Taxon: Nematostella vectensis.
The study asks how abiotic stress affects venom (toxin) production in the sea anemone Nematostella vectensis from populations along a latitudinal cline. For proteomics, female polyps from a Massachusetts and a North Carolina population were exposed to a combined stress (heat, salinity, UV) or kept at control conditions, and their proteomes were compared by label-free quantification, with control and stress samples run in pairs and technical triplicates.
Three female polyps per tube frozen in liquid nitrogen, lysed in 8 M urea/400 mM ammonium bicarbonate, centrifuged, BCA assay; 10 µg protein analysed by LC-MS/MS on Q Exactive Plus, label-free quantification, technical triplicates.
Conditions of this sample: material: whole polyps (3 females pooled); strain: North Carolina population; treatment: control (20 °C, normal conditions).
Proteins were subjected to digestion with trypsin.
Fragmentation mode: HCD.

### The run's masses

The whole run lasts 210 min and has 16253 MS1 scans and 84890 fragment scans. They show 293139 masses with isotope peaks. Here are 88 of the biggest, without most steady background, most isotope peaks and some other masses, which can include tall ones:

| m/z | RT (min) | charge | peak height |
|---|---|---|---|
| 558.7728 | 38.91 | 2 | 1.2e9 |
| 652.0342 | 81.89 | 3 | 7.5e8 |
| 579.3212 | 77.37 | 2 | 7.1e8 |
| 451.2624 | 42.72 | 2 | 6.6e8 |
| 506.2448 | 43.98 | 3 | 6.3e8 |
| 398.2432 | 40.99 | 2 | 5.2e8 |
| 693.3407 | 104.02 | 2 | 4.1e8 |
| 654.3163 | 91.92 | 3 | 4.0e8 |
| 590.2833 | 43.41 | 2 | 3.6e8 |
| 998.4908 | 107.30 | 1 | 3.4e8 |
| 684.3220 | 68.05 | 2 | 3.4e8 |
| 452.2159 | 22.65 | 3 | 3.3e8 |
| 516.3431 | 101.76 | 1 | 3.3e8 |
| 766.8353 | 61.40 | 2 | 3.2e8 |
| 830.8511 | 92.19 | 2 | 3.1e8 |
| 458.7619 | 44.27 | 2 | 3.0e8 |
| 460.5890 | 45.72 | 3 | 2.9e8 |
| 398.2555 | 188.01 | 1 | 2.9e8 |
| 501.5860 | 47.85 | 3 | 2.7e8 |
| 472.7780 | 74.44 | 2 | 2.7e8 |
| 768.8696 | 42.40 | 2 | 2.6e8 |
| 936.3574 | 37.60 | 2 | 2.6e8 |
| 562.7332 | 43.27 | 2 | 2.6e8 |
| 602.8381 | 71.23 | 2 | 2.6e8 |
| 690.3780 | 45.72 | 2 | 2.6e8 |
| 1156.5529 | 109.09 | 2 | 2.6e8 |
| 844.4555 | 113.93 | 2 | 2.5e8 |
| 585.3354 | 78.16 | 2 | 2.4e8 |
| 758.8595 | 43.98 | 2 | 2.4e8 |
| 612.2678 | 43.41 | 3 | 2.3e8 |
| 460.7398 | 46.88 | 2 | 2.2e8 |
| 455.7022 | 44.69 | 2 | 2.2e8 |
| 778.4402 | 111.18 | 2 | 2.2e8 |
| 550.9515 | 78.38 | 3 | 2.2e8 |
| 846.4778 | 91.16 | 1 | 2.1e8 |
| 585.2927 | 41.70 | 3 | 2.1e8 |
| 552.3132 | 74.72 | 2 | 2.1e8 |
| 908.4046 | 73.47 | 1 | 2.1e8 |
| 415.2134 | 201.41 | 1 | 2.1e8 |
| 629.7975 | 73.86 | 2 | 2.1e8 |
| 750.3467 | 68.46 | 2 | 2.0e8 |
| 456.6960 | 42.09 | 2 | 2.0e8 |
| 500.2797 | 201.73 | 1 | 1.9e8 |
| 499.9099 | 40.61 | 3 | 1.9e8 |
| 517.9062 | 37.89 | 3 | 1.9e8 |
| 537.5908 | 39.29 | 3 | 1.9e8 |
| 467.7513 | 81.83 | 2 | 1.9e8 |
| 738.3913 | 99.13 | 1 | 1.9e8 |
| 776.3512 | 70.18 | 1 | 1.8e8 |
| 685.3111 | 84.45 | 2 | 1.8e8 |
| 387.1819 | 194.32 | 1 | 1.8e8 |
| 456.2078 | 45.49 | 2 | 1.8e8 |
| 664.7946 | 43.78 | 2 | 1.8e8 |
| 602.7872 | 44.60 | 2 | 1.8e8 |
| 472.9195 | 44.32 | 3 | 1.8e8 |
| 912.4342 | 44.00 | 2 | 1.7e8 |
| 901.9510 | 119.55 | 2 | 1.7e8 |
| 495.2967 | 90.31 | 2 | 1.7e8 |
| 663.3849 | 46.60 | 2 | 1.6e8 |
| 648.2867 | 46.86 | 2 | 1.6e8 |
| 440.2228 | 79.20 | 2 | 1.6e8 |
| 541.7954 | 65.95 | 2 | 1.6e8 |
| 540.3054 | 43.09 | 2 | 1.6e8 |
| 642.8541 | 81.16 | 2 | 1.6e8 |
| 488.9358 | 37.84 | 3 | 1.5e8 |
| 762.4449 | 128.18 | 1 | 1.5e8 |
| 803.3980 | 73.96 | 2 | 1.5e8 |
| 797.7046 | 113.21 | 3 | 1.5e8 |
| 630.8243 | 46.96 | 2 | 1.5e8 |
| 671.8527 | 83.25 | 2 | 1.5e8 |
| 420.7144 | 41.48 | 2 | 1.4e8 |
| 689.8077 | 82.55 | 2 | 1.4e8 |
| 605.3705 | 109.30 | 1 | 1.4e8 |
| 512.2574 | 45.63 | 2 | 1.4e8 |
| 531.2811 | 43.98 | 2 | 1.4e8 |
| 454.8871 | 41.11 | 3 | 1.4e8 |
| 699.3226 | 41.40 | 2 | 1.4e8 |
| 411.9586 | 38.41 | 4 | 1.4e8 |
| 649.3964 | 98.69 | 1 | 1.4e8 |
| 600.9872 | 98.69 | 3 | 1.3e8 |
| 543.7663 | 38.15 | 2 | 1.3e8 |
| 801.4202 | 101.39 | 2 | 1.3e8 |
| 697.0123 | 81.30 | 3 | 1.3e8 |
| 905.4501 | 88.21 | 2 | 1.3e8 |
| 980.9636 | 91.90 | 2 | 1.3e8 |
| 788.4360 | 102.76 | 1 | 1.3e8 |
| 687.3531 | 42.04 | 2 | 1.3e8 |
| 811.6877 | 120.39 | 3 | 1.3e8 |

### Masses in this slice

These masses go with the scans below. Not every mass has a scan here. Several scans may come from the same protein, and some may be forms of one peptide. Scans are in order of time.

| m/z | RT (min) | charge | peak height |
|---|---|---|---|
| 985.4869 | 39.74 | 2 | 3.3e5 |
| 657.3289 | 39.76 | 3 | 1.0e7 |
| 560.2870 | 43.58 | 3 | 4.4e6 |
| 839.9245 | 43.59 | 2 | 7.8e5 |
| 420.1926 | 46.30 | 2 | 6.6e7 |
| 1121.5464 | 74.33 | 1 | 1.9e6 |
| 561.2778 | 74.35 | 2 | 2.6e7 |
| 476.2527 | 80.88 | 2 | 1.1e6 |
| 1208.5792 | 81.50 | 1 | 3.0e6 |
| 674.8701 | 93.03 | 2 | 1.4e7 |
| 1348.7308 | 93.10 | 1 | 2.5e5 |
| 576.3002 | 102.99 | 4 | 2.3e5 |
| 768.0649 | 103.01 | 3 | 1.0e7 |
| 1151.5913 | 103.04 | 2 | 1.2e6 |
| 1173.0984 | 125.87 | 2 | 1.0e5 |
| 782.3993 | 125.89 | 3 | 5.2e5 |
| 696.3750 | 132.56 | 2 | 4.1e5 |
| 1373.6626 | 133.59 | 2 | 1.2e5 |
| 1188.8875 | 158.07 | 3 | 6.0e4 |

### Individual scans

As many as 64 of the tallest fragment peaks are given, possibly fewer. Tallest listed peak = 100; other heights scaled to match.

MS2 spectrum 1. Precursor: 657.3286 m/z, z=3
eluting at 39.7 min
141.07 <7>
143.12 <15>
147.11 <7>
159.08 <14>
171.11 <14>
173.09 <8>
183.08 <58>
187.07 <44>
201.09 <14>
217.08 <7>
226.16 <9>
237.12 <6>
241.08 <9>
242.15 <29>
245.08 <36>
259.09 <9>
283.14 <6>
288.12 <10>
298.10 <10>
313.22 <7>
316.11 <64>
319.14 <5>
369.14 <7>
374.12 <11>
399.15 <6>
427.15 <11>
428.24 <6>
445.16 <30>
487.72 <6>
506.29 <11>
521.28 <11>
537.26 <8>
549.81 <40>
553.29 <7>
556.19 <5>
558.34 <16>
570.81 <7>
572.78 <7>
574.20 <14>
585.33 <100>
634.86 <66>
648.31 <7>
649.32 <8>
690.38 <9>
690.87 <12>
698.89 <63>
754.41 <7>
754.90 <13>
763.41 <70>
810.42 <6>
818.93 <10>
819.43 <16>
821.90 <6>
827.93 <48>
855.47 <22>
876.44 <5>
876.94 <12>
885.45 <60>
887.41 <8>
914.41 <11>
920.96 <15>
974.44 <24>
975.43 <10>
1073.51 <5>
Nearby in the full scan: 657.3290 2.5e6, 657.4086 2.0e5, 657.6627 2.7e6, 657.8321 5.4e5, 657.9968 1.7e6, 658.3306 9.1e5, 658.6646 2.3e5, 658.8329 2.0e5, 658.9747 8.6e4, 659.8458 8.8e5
Fragment ions: 141.07 is internal AS-H2O, 143.12 is internal VA-CO, 147.11 is y1, 159.08 is internal AS, 171.11 is internal VA, 173.09 is a2, 183.08 is b2-H2O, 187.07 is internal AD, 201.09 is b2, 217.08 is internal ES, 241.08 is internal EE-H2O, 245.08 is internal DE, 259.09 is internal EE, 288.12 is a3, 298.10 is b3-H2O, 316.11 is b3, 374.12 is internal DEE, 427.15 is b4-H2O, 428.24 is y8^2, 445.16 is b4, 506.29 is y9^2, 549.81 is y10^2, 556.19 is b5-H2O, 558.34 is y5, 574.20 is b5, 585.33 is y11^2, 634.86 is y12^2, 690.38 is y13-NH3^2, 690.87 is y13-NH3^2 iso1, 698.89 is y13^2, 754.41 is y14-H2O^2, 754.90 is y14-NH3^2, 763.41 is y14^2, 818.93 is y15-H2O^2, 819.43 is y15-H2O^2 iso1, 827.93 is y15^2, 855.47 is y8, 876.44 is y16-H2O^2, 876.94 is y16-NH3^2, 885.45 is y16^2, 920.96 is y17^2
Best hit: [+42.0106]-SADEEQVASRPAESRPAK
Reliability: 0.99
Alternatives: none close

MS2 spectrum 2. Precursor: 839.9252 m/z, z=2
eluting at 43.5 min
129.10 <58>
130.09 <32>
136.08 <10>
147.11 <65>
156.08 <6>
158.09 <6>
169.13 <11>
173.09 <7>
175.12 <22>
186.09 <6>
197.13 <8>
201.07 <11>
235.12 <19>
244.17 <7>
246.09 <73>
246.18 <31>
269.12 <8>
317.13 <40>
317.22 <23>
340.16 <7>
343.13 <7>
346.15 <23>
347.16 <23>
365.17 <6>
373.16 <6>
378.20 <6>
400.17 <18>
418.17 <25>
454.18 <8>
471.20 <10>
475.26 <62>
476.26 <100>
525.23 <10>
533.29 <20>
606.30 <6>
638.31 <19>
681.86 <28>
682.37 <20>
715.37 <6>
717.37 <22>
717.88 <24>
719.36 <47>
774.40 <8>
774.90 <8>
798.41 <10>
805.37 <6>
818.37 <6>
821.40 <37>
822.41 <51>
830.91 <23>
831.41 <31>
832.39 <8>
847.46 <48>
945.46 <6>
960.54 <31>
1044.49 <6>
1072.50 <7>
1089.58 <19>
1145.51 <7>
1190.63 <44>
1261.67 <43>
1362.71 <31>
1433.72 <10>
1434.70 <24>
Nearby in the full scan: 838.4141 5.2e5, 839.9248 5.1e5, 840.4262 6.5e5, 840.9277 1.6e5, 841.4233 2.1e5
Fragment ions: 129.10 is y1-H2O, 130.09 is y1-NH3, 147.11 is y1, 158.09 is internal NA-CO, 173.09 is internal AT, 186.09 is internal NA, 246.09 is b2, 246.18 is y2, 317.13 is b3, 317.22 is y3, 400.17 is b4-H2O, 418.17 is b4, 471.20 is b5-H2O, 533.29 is y5, 681.86 is y13^2, 717.37 is y14^2, 717.88 is y14^2 iso1, 719.36 is y7, 774.40 is y15^2, 774.90 is y15^2 iso1, 830.91 is p-H2O^2, 831.41 is p-NH3^2, 832.39 is b8, 847.46 is y8, 960.54 is y9, 1089.58 is y10, 1190.63 is y11, 1261.67 is y12, 1362.71 is y13
Best hit: MNATATELKGESEAVK
Reliability: 0.99
Alternatives: none close

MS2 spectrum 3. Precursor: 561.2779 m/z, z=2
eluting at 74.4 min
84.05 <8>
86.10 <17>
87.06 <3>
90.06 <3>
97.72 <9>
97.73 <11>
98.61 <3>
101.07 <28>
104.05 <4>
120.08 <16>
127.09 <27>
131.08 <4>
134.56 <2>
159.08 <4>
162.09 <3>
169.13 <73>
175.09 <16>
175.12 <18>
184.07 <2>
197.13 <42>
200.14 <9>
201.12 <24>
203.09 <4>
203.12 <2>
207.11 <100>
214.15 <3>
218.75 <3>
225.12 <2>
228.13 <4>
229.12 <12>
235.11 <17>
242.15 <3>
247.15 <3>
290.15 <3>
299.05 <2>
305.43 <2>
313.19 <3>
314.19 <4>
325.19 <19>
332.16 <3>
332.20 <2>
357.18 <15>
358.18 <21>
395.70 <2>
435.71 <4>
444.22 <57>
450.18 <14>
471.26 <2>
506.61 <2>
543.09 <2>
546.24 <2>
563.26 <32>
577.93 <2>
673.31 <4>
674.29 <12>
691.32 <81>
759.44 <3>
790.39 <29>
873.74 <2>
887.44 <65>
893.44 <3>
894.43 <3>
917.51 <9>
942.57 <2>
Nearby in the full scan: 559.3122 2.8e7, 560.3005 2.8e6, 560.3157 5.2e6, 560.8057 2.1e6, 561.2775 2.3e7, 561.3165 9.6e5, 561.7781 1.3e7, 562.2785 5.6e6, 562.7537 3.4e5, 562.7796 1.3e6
Fragment ions: 84.05 is imm. Q-NH3, 86.10 is imm. L/I, 101.07 is imm. Q, 120.08 is imm. F, 169.13 is internal PV-CO, 175.12 is y1, 197.13 is internal PV, 200.14 is internal VQ-CO, 207.11 is a2, 214.15 is internal QI-CO, 228.13 is internal VQ, 235.11 is b2, 242.15 is internal QI, 290.15 is y2, 325.19 is internal PVQ, 332.16 is b3, 395.70 is y6^2, 435.71 is y7-NH3^2, 444.22 is y7^2, 450.18 is y3, 546.24 is y4-NH3, 563.26 is y4, 673.31 is y5-H2O, 674.29 is y5-NH3, 691.32 is y5, 790.39 is y6, 887.44 is y7
Best hit: SFPVQIC[+57.0215]DR
Reliability: 0.99
Alternatives: none close

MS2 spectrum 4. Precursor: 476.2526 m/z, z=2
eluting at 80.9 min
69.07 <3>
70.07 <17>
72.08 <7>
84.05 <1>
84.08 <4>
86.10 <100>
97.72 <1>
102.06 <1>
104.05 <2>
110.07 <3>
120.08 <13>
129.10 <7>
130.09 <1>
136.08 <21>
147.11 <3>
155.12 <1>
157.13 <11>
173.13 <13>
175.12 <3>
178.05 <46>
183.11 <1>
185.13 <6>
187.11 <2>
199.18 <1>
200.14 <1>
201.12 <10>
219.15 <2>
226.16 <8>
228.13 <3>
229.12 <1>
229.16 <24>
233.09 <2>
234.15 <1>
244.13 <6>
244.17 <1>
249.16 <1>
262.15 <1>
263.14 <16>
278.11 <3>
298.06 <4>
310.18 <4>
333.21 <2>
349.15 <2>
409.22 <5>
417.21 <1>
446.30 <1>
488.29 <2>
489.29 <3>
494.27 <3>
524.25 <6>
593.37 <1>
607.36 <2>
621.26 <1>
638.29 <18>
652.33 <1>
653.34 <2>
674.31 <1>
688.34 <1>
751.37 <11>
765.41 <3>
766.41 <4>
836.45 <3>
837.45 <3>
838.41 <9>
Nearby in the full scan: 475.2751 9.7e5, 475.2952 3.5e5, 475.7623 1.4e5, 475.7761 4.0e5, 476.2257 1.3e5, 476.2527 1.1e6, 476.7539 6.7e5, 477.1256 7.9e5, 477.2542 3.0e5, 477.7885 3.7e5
Fragment ions: 86.10 is imm. L/I, 120.08 is imm. F, 173.13 is a2, 175.12 is y1, 183.11 is b2-H2O, 200.14 is internal IN-CO, 201.12 is b2, 228.13 is internal IN, 262.15 is y2, 409.22 is y3, 524.25 is y4, 621.26 is y5-NH3, 638.29 is y5, 751.37 is y6, 838.41 is y7
Best hit: LSINDFSR
Reliability: 0.99
Alternatives: none close

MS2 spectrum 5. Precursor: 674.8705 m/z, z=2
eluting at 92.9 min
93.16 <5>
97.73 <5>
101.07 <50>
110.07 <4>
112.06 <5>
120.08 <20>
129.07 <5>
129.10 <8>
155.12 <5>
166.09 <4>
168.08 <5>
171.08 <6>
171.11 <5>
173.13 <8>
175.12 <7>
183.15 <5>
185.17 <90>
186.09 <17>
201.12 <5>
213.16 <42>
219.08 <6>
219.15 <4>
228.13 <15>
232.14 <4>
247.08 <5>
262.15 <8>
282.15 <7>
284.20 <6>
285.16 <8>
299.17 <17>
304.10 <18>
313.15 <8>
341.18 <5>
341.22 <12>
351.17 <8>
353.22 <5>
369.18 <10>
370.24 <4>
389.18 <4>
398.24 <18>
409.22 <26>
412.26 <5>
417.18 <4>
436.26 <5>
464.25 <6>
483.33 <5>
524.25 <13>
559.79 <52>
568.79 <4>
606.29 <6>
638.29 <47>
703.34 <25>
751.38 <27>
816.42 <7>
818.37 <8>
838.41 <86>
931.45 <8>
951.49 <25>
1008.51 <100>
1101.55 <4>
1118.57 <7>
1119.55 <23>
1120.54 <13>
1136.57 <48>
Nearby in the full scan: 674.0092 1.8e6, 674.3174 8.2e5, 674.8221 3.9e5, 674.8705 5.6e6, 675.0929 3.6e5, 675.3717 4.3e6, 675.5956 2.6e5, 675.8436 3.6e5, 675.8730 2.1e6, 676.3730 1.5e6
Relative to scan 4, this peptide measures about 397.24 Da heavier. The peaks in common include that scan's y1, y2, y3, y4, y5, y6 and y7.
Fragment ions: 101.07 is imm. Q, 120.08 is imm. F, 171.11 is internal GL, 173.13 is internal LS-CO, 175.12 is y1, 185.17 is a2, 186.09 is internal QG, 201.12 is internal LS, 213.16 is b2, 228.13 is internal VQ, 262.15 is y2, 285.16 is internal VQG, 299.17 is internal QGL, 341.22 is b3, 370.24 is a4, 398.24 is b4, 409.22 is y3, 524.25 is y4, 559.79 is y10-H2O^2, 568.79 is y10^2, 638.29 is y5, 751.38 is y6, 838.41 is y7, 951.49 is y8, 1008.51 is y9, 1118.57 is y10-H2O, 1119.55 is y10-NH3, 1136.57 is y10
Best hit: IVQGLSINDFSR
Reliability: 0.99
Alternatives: none close

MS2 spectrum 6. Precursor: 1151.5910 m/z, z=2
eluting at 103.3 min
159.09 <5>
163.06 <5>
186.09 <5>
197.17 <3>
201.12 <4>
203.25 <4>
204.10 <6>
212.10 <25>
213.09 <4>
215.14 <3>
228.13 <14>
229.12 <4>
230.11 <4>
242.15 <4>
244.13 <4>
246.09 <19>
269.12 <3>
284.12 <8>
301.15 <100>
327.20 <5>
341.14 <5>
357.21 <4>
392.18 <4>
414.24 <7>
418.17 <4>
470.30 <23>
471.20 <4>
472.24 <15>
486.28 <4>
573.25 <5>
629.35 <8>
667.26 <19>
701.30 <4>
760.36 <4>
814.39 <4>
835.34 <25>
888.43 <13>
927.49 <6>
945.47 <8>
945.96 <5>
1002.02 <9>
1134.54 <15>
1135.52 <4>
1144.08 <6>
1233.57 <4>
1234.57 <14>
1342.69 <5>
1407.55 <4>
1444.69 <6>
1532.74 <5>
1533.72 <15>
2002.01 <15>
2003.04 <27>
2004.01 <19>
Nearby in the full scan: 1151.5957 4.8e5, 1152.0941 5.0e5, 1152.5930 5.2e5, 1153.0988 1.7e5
Against scan 2, the neutral mass is about 623.33 Da heavier. Recurring here: scan 2's b2 and b4. Moved by the same mass: scan 2's y7 to 1342.69 (y13 here).
Fragment ions: 186.09 is y2-H2O, 204.10 is y2, 244.13 is internal ATA, 246.09 is b2, 284.12 is y3-NH3, 301.15 is y3, 357.21 is internal KDL, 414.24 is y4, 418.17 is b4, 470.30 is internal KDLL, 471.20 is b5-H2O, 573.25 is b6-NH3, 701.30 is b7-H2O, 814.39 is b8-H2O, 888.43 is b17^2, 1233.57 is b12, 1342.69 is y13, 1532.74 is b15, 2002.01 is b19
Best hit: MNATATELKGESEAVKDLLPNA
Reliability: 0.90
Alternatives: none close

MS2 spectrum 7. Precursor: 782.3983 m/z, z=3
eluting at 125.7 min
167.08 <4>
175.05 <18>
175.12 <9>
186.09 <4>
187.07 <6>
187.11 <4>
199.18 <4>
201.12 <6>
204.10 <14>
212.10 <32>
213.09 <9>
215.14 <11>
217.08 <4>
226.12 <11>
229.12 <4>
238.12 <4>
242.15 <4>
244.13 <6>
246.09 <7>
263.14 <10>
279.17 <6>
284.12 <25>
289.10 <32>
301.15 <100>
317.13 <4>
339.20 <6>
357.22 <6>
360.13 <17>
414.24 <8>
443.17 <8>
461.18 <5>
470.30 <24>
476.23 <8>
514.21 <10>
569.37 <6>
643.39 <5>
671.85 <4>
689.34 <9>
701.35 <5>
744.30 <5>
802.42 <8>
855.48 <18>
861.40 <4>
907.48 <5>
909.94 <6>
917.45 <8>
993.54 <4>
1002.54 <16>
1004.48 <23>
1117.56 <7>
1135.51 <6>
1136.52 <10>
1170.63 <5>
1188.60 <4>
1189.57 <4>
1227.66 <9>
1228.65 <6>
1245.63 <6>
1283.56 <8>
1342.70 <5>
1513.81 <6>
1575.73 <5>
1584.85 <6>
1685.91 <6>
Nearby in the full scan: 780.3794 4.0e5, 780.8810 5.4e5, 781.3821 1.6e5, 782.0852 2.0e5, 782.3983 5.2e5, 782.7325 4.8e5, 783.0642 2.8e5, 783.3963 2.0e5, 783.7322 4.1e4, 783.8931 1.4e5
Against scan 6, this peptide measures about 43.01 Da heavier. Recurring here: that scan's y2, y3, y4 and y13. Shifted by that mass, divided by the ion's charge: that scan's b2 to 289.10, b4 to 461.18, b15 to 1575.73, b17^2 to 909.94.
Fragment ions: 175.05 is b1, 186.09 is y2-H2O, 187.07 is y2-NH3, 201.12 is internal DL-CO, 204.10 is y2, 212.10 is internal PN, 217.08 is internal ES, 229.12 is internal DL, 244.13 is internal KD, 284.12 is y3-NH3, 289.10 is b2, 301.15 is y3, 357.22 is internal KDL, 360.13 is b3, 414.24 is y4, 443.17 is b4-H2O, 461.18 is b4, 470.30 is internal KDLL, 514.21 is b5-H2O, 671.85 is y13^2, 744.30 is b7-H2O, 907.48 is y17^2, 909.94 is b17^2, 1342.70 is y13, 1575.73 is b15
Best hit: [+43.0058]-MNATATELKGESEAVKDLLPNA
Reliability: 0.90
Alternatives: none close

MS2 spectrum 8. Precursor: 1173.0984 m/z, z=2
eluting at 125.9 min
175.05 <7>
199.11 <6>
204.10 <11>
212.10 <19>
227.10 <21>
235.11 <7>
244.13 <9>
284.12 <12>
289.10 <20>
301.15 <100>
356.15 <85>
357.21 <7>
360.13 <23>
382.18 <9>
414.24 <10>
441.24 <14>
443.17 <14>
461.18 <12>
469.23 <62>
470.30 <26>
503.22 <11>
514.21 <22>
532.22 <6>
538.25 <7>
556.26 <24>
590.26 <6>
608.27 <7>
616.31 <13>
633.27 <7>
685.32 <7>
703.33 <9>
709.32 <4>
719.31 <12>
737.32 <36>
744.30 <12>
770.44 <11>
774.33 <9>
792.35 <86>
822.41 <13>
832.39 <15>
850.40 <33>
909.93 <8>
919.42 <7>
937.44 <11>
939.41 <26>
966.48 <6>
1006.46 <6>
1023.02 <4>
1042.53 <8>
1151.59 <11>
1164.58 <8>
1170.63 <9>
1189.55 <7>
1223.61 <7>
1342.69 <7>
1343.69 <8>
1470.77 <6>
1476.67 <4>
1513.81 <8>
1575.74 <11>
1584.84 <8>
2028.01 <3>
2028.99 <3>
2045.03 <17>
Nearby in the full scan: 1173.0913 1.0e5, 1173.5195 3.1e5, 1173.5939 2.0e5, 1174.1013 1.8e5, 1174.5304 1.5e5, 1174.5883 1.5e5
Same neutral mass as scan 7, at another charge and at about the same time. The peaks in common include scan 7's b3, b4, b15, b17^2, y2, y3, y4 and y13.
Fragment ions: 175.05 is b1, 204.10 is y2, 244.13 is internal ATA, 284.12 is y3-NH3, 289.10 is b2, 301.15 is y3, 357.21 is internal KDL, 360.13 is b3, 414.24 is y4, 443.17 is b4-H2O, 461.18 is b4, 470.30 is internal KDLL, 514.21 is b5-H2O, 532.22 is b5, 633.27 is b6, 744.30 is b7-H2O, 770.44 is y7, 909.93 is b17^2, 966.48 is b18^2, 1023.02 is b19^2, 1164.58 is p-NH3^2, 1189.55 is b11, 1342.69 is y13, 1343.69 is y13 iso1, 1470.77 is y14, 1476.67 is b14, 1575.74 is b15, 2028.01 is b19-NH3, 2045.03 is b19
Best hit: [+43.0058]-MNATATELKGESEAVKDLLPNA
Reliability: 0.90
Alternatives: none close

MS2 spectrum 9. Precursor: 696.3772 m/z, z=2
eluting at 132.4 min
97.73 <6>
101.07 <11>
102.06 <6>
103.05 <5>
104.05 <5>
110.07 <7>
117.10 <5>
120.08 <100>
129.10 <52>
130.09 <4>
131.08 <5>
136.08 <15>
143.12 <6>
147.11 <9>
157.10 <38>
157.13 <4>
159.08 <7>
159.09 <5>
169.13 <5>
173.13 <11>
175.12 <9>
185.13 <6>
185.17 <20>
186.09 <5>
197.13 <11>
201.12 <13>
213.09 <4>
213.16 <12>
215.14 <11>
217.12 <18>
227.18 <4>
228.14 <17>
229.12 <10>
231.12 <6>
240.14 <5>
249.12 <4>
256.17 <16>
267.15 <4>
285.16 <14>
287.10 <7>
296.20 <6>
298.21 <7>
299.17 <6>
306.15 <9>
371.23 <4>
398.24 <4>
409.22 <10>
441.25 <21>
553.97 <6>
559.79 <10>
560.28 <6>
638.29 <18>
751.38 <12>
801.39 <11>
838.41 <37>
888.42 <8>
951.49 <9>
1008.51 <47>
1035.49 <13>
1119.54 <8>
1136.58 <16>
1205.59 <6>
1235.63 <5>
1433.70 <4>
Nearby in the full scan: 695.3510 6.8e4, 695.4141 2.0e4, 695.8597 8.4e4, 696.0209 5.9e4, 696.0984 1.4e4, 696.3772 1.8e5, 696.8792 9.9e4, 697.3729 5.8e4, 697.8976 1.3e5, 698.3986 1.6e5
Against scan 5, this peptide measures about 43.01 Da heavier. The peaks in common include scan 5's y1, y3, y5, y6, y7, y8, y9 and y10. Moved by the same mass: scan 5's b2 to 256.17, b4 to 441.25.
Fragment ions: 101.07 is imm. Q, 120.08 is imm. F, 129.10 is a1, 157.10 is b1, 173.13 is internal LS-CO, 175.12 is y1, 186.09 is internal QG, 201.12 is internal LS, 228.14 is internal VQ, 256.17 is b2, 285.16 is internal VQG, 299.17 is internal QGL, 371.23 is internal GLSI, 398.24 is internal VQGL, 409.22 is y3, 441.25 is b4, 559.79 is y10-H2O^2, 560.28 is y10-NH3^2, 638.29 is y5, 751.38 is y6, 838.41 is y7, 951.49 is y8, 1008.51 is y9, 1119.54 is y10-NH3, 1136.58 is y10, 1235.63 is y11
Best hit: [+43.0058]-IVQGLSINDFSR
Reliability: 0.90
Alternatives: none close

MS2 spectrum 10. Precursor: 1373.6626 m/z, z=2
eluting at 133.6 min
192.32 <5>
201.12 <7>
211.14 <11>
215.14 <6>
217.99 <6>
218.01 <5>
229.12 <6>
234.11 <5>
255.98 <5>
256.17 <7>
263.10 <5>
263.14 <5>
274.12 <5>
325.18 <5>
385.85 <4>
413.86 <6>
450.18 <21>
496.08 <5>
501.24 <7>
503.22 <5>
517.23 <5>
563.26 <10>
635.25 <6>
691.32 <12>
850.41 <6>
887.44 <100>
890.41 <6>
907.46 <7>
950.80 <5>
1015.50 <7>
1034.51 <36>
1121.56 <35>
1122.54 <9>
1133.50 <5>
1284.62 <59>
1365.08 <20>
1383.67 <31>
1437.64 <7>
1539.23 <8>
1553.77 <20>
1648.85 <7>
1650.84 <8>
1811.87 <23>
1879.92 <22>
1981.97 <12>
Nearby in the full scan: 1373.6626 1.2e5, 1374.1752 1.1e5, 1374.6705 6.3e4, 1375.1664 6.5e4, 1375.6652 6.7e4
Compared with scan 3, the neutral mass is about 1624.77 Da heavier. Shared peaks include scan 3's y3, y4, y5 and y7.
Fragment ions: 256.17 is b3, 263.14 is internal VY, 325.18 is b4-H2O, 450.18 is y3, 563.26 is y4, 691.32 is y5, 887.44 is y7, 1034.51 is y8, 1121.56 is y9, 1284.62 is y10, 1383.67 is y11, 1553.77 is y13, 1811.87 is y15, 1981.97 is y17
Best hit: GVVSDGSYGIEEGLVYSFPVQIC[+57.0215]DR
Reliability: 0.99
Alternatives: none close

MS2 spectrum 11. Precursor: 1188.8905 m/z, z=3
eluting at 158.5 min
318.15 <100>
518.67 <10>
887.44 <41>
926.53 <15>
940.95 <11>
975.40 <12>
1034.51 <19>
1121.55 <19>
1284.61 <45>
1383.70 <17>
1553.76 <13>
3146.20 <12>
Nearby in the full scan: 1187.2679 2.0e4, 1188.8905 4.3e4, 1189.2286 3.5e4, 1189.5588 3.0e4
Against scan 10, this peptide measures about 818.34 Da heavier. The peaks in common include scan 10's y7, y8, y9, y10, y11 and y13.
Fragment ions: 318.15 is internal VSM, 887.44 is y7, 975.40 is b9, 1034.51 is y8, 1121.55 is y9, 1284.61 is y10, 1383.70 is y11, 1553.76 is y13
Best hit: EGEWVSMGVVSDGSYGIEEGLVYSFPVQIC[+57.0215]DR
Reliability: 0.60
Alternatives: something else (0.40)

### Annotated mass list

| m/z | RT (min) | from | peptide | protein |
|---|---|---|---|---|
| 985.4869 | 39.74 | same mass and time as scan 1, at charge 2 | [+42.0106]-SADEEQVASRPAESRPAK | K Homology domain-containing protein (A7S1C6) |
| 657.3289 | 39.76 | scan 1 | [+42.0106]-SADEEQVASRPAESRPAK | K Homology domain-containing protein (A7S1C6) |
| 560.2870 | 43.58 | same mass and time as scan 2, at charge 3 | MNATATELKGESEAVK | Malate dehydrogenase, cytoplasmic (A7S4V3) |
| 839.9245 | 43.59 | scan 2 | MNATATELKGESEAVK | Malate dehydrogenase, cytoplasmic (A7S4V3) |
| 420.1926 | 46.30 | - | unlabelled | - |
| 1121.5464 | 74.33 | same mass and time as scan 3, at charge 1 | SFPVQIC[+57.0215]DR | Malate dehydrogenase, cytoplasmic (A7S4V3) |
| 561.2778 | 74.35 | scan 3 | SFPVQIC[+57.0215]DR | Malate dehydrogenase, cytoplasmic (A7S4V3) |
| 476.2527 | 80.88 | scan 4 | LSINDFSR | Malate dehydrogenase, cytoplasmic (A7S4V3) |
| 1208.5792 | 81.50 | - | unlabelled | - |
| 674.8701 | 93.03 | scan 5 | IVQGLSINDFSR | Malate dehydrogenase, cytoplasmic (A7S4V3) |
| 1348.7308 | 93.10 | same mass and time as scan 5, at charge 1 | IVQGLSINDFSR | Malate dehydrogenase, cytoplasmic (A7S4V3) |
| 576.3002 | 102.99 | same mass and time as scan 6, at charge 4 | MNATATELKGESEAVKDLLPNA | Malate dehydrogenase, cytoplasmic (A7S4V3) |
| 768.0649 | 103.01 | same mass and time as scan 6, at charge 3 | MNATATELKGESEAVKDLLPNA | Malate dehydrogenase, cytoplasmic (A7S4V3) |
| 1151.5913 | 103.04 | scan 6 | MNATATELKGESEAVKDLLPNA | Malate dehydrogenase, cytoplasmic (A7S4V3) |
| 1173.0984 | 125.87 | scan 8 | [+43.0058]-MNATATELKGESEAVKDLLPNA | Malate dehydrogenase, cytoplasmic (A7S4V3) |
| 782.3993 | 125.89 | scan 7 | [+43.0058]-MNATATELKGESEAVKDLLPNA | Malate dehydrogenase, cytoplasmic (A7S4V3) |
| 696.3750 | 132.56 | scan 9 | [+43.0058]-IVQGLSINDFSR | Malate dehydrogenase, cytoplasmic (A7S4V3) |
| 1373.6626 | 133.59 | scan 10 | GVVSDGSYGIEEGLVYSFPVQIC[+57.0215]DR | Malate dehydrogenase, cytoplasmic (A7S4V3) |
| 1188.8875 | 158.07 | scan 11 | EGEWVSMGVVSDGSYGIEEGLVYSFPVQIC[+57.0215]DR (uncertain) | Malate dehydrogenase, cytoplasmic (A7S4V3), if the peptide is right |

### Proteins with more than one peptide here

- Scans 2, 3, 4, 5, 6, 7, 8, 9 and 10: 6 peptides of Malate dehydrogenase, cytoplasmic (NEMVEDRAFT_v1g185681, A7S4V3). These scans cover residues 270-294, 298-309 and 312-333 of its 333 residues. Scan 11 may belong here too.